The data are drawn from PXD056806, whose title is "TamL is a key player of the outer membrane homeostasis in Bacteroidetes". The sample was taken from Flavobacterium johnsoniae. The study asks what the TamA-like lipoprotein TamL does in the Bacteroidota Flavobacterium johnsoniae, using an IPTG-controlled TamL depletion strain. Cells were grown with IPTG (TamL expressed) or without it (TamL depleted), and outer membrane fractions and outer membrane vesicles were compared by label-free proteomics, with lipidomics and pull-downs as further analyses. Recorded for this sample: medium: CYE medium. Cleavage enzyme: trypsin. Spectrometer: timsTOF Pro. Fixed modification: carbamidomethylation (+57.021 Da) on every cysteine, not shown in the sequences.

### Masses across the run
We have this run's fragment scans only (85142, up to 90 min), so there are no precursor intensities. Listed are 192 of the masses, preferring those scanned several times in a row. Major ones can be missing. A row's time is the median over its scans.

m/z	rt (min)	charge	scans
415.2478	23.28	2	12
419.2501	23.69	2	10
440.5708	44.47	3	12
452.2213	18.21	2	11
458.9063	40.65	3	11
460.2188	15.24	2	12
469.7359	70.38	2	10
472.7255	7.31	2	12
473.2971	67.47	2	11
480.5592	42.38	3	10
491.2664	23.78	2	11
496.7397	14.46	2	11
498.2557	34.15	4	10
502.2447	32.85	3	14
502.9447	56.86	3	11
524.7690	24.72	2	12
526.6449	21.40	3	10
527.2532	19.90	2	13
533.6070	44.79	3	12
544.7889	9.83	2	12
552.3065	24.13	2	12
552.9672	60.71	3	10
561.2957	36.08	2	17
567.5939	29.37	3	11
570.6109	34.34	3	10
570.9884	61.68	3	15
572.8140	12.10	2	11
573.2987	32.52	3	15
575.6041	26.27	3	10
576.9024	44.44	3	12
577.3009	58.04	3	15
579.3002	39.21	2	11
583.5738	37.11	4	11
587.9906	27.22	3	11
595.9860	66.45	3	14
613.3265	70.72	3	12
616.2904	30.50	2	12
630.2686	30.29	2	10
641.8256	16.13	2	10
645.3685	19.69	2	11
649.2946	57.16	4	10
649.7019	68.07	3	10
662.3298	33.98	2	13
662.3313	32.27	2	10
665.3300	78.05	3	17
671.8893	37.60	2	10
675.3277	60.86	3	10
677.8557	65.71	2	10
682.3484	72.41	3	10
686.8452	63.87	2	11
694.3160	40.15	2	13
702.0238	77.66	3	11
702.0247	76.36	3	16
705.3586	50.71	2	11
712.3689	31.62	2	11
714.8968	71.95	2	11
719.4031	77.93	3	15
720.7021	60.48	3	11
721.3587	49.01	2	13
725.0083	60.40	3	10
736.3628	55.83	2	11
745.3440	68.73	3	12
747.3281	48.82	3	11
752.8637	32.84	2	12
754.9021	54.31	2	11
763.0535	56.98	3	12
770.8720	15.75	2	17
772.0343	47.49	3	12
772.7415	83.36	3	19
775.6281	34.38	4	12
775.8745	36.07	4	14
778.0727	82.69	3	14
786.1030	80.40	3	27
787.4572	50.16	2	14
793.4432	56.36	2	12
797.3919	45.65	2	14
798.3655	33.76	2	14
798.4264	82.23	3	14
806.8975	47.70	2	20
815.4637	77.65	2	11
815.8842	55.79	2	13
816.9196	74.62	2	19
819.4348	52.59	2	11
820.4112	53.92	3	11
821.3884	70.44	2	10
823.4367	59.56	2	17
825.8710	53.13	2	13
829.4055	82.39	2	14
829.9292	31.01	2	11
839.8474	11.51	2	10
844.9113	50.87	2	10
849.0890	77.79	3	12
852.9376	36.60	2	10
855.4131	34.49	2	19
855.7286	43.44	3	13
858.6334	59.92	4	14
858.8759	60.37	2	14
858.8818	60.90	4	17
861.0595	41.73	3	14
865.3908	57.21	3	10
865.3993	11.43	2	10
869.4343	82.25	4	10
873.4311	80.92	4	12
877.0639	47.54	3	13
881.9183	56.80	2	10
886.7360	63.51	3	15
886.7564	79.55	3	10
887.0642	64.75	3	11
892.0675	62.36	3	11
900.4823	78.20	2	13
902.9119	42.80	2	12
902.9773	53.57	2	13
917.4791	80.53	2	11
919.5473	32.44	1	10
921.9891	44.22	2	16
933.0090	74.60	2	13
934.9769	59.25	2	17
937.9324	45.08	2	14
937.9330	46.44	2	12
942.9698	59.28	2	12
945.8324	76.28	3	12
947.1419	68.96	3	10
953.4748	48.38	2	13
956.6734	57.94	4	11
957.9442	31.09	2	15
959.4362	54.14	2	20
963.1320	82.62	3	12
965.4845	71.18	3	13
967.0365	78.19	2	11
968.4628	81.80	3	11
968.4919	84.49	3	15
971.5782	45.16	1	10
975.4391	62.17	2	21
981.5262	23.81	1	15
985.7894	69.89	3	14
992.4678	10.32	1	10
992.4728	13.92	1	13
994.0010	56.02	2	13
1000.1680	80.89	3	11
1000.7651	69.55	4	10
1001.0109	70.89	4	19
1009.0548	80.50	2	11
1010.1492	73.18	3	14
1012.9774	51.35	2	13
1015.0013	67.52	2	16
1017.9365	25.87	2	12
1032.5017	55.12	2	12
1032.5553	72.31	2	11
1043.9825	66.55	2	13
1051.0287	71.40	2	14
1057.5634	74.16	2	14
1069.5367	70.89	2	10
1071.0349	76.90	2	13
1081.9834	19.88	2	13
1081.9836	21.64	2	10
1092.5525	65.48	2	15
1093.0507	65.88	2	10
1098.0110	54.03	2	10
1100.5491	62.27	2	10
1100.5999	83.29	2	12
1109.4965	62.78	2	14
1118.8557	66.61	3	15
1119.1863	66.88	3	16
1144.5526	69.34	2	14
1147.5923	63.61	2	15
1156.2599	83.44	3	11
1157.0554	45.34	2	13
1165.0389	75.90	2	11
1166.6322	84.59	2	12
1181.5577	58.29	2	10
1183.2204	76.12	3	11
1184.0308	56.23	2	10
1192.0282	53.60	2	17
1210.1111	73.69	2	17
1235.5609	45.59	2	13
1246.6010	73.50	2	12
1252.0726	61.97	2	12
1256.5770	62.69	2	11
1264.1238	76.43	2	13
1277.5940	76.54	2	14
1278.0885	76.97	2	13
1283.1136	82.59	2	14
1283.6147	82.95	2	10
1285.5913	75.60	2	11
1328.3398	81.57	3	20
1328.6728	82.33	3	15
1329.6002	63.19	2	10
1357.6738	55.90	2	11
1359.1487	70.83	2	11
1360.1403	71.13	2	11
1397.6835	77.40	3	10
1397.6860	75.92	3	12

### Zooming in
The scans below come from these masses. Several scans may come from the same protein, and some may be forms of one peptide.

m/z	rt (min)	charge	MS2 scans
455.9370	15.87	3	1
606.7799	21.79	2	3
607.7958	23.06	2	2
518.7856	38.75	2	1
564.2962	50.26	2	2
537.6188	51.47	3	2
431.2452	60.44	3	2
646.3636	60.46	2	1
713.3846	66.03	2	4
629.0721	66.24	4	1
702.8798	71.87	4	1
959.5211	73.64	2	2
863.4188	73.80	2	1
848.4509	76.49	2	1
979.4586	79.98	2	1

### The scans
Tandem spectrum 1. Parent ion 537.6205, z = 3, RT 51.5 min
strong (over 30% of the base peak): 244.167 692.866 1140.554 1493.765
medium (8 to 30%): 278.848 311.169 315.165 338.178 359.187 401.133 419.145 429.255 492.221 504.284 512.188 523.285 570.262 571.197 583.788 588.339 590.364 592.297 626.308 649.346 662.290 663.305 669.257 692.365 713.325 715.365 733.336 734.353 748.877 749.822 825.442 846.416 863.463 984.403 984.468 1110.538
Shortlist:
* VQSILSHLATSDDPK (99%)
Labelled peaks: 244.167 = y2; 359.187 = y3; 662.290 = y6; 733.336 = y7; 846.416 = y8; 592.297 = y11^2; 692.365 = y13^2; 315.165 = b3; 583.788 = y11-17^2; 1493.765 = y14-18

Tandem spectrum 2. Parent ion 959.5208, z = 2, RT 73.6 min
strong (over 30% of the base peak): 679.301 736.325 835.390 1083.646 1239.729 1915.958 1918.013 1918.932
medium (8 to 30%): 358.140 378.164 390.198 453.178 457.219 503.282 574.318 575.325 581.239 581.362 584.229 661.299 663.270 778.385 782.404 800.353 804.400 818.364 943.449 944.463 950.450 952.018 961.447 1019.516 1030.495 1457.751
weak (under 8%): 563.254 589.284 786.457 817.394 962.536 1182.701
Shortlist:
* SYNSQVGVPLSVIAINEK (90%)
Labelled peaks: 390.198 = y3; 503.282 = y4; 574.318 = y5; 1083.646 = y10; 1182.701 = y11; 1239.729 = y12; 679.301 = b6; 736.325 = b7; 835.390 = b8; 661.299 = b6-18; 818.364 = b8-17; 1918.013 = prec; 581.362 = internal PLSVIA

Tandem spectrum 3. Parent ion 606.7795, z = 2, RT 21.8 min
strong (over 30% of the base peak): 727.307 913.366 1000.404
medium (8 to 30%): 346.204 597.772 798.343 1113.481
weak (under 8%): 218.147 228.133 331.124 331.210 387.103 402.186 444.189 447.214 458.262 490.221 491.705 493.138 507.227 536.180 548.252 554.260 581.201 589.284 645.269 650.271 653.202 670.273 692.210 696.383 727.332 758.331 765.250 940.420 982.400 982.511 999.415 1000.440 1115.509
Shortlist: unidentified

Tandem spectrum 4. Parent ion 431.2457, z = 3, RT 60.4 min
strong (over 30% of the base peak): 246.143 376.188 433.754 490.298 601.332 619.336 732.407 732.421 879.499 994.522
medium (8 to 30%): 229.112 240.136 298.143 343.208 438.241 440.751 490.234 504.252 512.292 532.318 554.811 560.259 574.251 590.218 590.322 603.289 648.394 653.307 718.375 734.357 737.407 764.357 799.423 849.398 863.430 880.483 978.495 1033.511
Shortlist:
* IALDFLESQKK (99%)
Labelled peaks: 490.298 = y4; 619.336 = y5; 732.421 = y6; 879.499 = y7; 994.522 = y8; 601.332 = y5-18; 376.188 = internal LDF

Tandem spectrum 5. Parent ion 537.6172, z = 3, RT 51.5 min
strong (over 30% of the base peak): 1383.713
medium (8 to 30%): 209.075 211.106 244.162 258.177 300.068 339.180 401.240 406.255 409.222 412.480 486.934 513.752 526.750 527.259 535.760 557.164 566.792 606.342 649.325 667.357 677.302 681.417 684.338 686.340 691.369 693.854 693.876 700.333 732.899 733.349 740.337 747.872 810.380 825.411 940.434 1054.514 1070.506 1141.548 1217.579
Shortlist:
* VQSILSHLATSDDPK (90%)
Labelled peaks: 244.162 = y2; 733.349 = y7; 1070.506 = y10; 535.760 = y10^2; 1383.713 = y13; 684.338 = b13^2; 526.750 = y10-18^2; 747.872 = y14-17^2; 211.106 = b2-17; 401.240 = internal SILS

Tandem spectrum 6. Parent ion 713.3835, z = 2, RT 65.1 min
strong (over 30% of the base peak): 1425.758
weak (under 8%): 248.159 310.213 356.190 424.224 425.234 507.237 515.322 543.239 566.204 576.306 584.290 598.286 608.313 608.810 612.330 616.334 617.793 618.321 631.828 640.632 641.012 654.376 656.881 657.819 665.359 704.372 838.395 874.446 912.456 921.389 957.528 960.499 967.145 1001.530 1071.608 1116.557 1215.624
Shortlist:
* PLVDKEDNPGLTK (85%)
Labelled peaks: 248.159 = y2; 515.322 = y5; 1001.530 = y9; 1116.557 = y10; 1215.624 = y11; 608.313 = y11^2; 310.213 = b3; 425.234 = b4; 612.330 = y6-17; 665.359 = b6-17; 631.828 = b12-17^2; 704.372 = prec-18^2; 1425.758 = prec; 608.810 = y11^2 iso1

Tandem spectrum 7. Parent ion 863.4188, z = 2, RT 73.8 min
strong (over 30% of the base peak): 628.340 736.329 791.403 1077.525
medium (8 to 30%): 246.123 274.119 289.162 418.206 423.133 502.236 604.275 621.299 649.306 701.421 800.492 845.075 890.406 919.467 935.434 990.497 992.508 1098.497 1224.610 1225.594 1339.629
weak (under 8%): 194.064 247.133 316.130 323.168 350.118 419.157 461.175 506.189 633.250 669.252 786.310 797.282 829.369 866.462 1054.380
Shortlist:
* CLLDFSAQYPLENR (99%)
Labelled peaks: 289.162 = y2; 418.206 = y3; 628.340 = y5; 791.403 = y6; 919.467 = y7; 990.497 = y8; 1077.525 = y9; 1224.610 = y10; 1339.629 = y11; 274.119 = b2; 502.236 = b4; 649.306 = b5; 736.329 = b6; 935.434 = b8; 1098.497 = b9; 246.123 = a2

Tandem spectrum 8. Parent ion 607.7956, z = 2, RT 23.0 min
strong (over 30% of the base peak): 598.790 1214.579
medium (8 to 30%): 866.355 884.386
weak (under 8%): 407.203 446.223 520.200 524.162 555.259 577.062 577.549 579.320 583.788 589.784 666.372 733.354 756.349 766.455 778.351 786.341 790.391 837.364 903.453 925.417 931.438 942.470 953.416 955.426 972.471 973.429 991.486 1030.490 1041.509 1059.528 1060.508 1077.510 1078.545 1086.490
Shortlist:
* HSSIGSWESPK (90%)
Labelled peaks: 733.354 = y6; 903.453 = y8; 1077.510 = y10; 884.386 = b8; 972.471 = y9-18; 1059.528 = y10-18; 1060.508 = y10-17; 407.203 = b4-18; 953.416 = b9-18; 598.790 = prec-18^2; 1214.579 = prec

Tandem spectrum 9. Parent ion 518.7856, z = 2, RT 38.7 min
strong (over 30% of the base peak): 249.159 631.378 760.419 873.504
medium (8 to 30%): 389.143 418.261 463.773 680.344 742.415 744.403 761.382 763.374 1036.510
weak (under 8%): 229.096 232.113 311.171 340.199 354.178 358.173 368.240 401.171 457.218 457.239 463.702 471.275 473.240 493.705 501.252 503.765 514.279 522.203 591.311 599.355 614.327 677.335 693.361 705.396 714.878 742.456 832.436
Shortlist:
* YLENVGTLK (99%)
Labelled peaks: 418.261 = y4; 631.378 = y6; 760.419 = y7; 873.504 = y8; 742.415 = y7-18; 249.159 = a2

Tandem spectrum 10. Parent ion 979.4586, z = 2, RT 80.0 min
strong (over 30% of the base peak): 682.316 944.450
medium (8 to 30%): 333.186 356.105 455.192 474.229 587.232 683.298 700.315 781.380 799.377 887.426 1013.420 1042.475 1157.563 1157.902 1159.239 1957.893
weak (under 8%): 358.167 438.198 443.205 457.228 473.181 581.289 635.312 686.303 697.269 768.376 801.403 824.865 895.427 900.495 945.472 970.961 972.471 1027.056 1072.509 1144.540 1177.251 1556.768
Shortlist:
* NDVEEIVSQYVSDFGTR (99%)
Labelled peaks: 333.186 = y3; 682.316 = y6; 781.380 = y7; 944.450 = y8; 1072.509 = y9; 587.232 = b5; 700.315 = b6; 799.377 = b7; 683.298 = b6-17; 970.961 = prec-17^2

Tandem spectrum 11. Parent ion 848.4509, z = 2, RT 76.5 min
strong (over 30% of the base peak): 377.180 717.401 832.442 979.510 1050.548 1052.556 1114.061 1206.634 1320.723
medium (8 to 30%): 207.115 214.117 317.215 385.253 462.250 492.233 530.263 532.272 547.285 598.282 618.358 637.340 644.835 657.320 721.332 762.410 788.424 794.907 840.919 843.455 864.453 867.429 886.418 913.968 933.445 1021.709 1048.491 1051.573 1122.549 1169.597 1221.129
Shortlist:
* VNYLGVAFADEGISLK (90%)
Labelled peaks: 832.442 = y8; 979.510 = y9; 1050.548 = y10; 1206.634 = y12; 214.117 = b2; 377.180 = b3; 547.285 = b5; 717.401 = b7; 864.453 = b8; 530.263 = b5-17

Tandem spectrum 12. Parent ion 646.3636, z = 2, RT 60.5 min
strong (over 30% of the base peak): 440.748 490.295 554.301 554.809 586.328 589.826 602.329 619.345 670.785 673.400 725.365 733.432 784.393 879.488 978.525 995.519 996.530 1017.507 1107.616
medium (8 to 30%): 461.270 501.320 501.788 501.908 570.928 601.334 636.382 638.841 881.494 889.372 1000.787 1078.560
The same neutral mass as scan 4, at another charge and at about the same time. Recurring here: that scan's y4, y5 and y7.
Shortlist:
* IALDFLESQKK (99%)
Labelled peaks: 490.295 = y4; 619.345 = y5; 879.488 = y7; 1107.616 = y9; 554.301 = y9^2; 589.826 = y10^2; 673.400 = b6; 1017.507 = b9; 601.334 = y5-18

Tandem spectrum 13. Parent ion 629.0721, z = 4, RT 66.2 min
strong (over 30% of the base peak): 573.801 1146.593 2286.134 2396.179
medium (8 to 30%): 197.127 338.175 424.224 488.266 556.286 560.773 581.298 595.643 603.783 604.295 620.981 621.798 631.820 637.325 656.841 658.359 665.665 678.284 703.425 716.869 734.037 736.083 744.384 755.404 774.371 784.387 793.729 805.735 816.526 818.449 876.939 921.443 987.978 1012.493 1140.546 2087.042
Shortlist:
* VQSILSHLATSDDPKHFDFVEK (60%)
Labelled peaks: 637.325 = y5; 784.387 = y6; 921.443 = y7; 1146.593 = y9; 573.801 = y9^2; 2286.134 = y20; 2396.179 = y21-18; 987.978 = b18-17^2

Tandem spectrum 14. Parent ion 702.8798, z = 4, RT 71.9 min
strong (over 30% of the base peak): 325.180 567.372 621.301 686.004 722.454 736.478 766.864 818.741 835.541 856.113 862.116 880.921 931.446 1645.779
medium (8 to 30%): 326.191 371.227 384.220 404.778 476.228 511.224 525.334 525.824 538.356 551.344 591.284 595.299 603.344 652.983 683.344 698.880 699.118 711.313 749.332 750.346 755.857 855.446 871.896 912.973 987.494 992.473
Shortlist:
* IIKPNIGVLTNIGSAHDEGFENLTQK (90%)
Labelled peaks: 603.344 = y5; 766.864 = y14^2; 1645.779 = y15; 987.494 = y18^2; 818.741 = y23^3; 736.478 = b7; 835.541 = b8; 525.334 = b10^2; 871.896 = y16-17^2; 371.227 = internal GVLT

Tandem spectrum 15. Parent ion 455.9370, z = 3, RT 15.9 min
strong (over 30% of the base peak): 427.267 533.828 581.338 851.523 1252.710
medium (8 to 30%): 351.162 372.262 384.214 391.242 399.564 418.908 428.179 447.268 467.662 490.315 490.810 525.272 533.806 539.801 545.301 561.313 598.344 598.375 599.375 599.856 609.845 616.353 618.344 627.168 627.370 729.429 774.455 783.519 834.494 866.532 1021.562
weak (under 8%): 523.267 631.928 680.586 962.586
Shortlist:
* LGESKPRPLNVR (99%)
Labelled peaks: 598.375 = y5; 851.523 = y7; 490.315 = y8^2; 533.828 = y9^2; 598.344 = y10^2; 1252.710 = y11; 581.338 = y5-17; 834.494 = y7-17; 962.586 = y8-17; 618.344 = y11-17^2

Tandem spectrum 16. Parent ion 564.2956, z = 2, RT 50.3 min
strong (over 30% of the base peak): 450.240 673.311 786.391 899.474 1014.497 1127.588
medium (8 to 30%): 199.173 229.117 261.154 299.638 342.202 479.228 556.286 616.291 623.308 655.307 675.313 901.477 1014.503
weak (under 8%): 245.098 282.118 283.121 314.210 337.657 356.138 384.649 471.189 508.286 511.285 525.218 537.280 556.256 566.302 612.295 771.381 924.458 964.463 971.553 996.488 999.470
Shortlist:
* IDILGHSMGGK (99%)
Labelled peaks: 261.154 = y3; 479.228 = y5; 616.291 = y6; 673.311 = y7; 786.391 = y8; 899.474 = y9; 450.240 = y9^2; 1014.503 = y10; 229.117 = b2; 342.202 = b3; 924.458 = b9; 299.638 = y6-18^2; 996.488 = y10-18; 314.210 = a3; 1127.588 = prec; 282.118 = internal GHS; 356.138 = internal HSM

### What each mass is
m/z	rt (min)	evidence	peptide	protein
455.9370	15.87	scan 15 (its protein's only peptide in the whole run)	LGESKPRPLNVR	Two component, sigma54 specific, transcriptional regulator, Fis family (A5FKA4) (rests on one peptide)
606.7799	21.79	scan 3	unlabelled	-
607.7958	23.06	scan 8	HSSIGSWESPK	Peptidase family U32 (A5FJ37)
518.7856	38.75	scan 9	YLENVGTLK	Alanine racemase (A5FKC2)
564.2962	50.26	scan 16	IDILGHSMGGK	Pimeloyl-ACP methyl ester carboxylesterase (A0A1M5G1D8)
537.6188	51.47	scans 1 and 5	VQSILSHLATSDDPK	Alanine racemase (A5FKC2)
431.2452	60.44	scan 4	IALDFLESQKK	Alanine racemase (A5FKC2)
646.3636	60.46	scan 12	IALDFLESQKK	Alanine racemase (A5FKC2)
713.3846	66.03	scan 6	PLVDKEDNPGLTK	Phosphatidylcholine 1-acylhydrolase (A0A1M5IGF8)
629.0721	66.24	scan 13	VQSILSHLATSDDPKHFDFVEK (uncertain)	Alanine racemase (A5FKC2), if the peptide is right
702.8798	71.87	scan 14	IIKPNIGVLTNIGSAHDEGFENLTQK	Alanine racemase (A5FKC2)
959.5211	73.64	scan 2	SYNSQVGVPLSVIAINEK	Alanine racemase (A5FKC2)
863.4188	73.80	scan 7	CLLDFSAQYPLENR	Alanine racemase (A5FKC2)
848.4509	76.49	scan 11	VNYLGVAFADEGISLK	Alanine racemase (A5FKC2)
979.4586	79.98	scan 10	NDVEEIVSQYVSDFGTR	Pimeloyl-ACP methyl ester carboxylesterase (A0A1M5G1D8)

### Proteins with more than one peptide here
- Scans 1, 2, 4, 5, 7, 9, 11, 12 and 14: 7 peptides of Alanine racemase (Fjoh_1318, A5FKC2). These scans cover residues 140-157, 179-204, 229-242, 350-360, 512-527, 613-627 and 693-701 of its 822 residues. Scan 13 may belong here too.
- Scans 10 and 16: 2 peptides of Pimeloyl-ACP methyl ester carboxylesterase (SAMN05444388_101213, A0A1M5G1D8). These scans cover residues 78-88 and 137-153 of its 254 residues.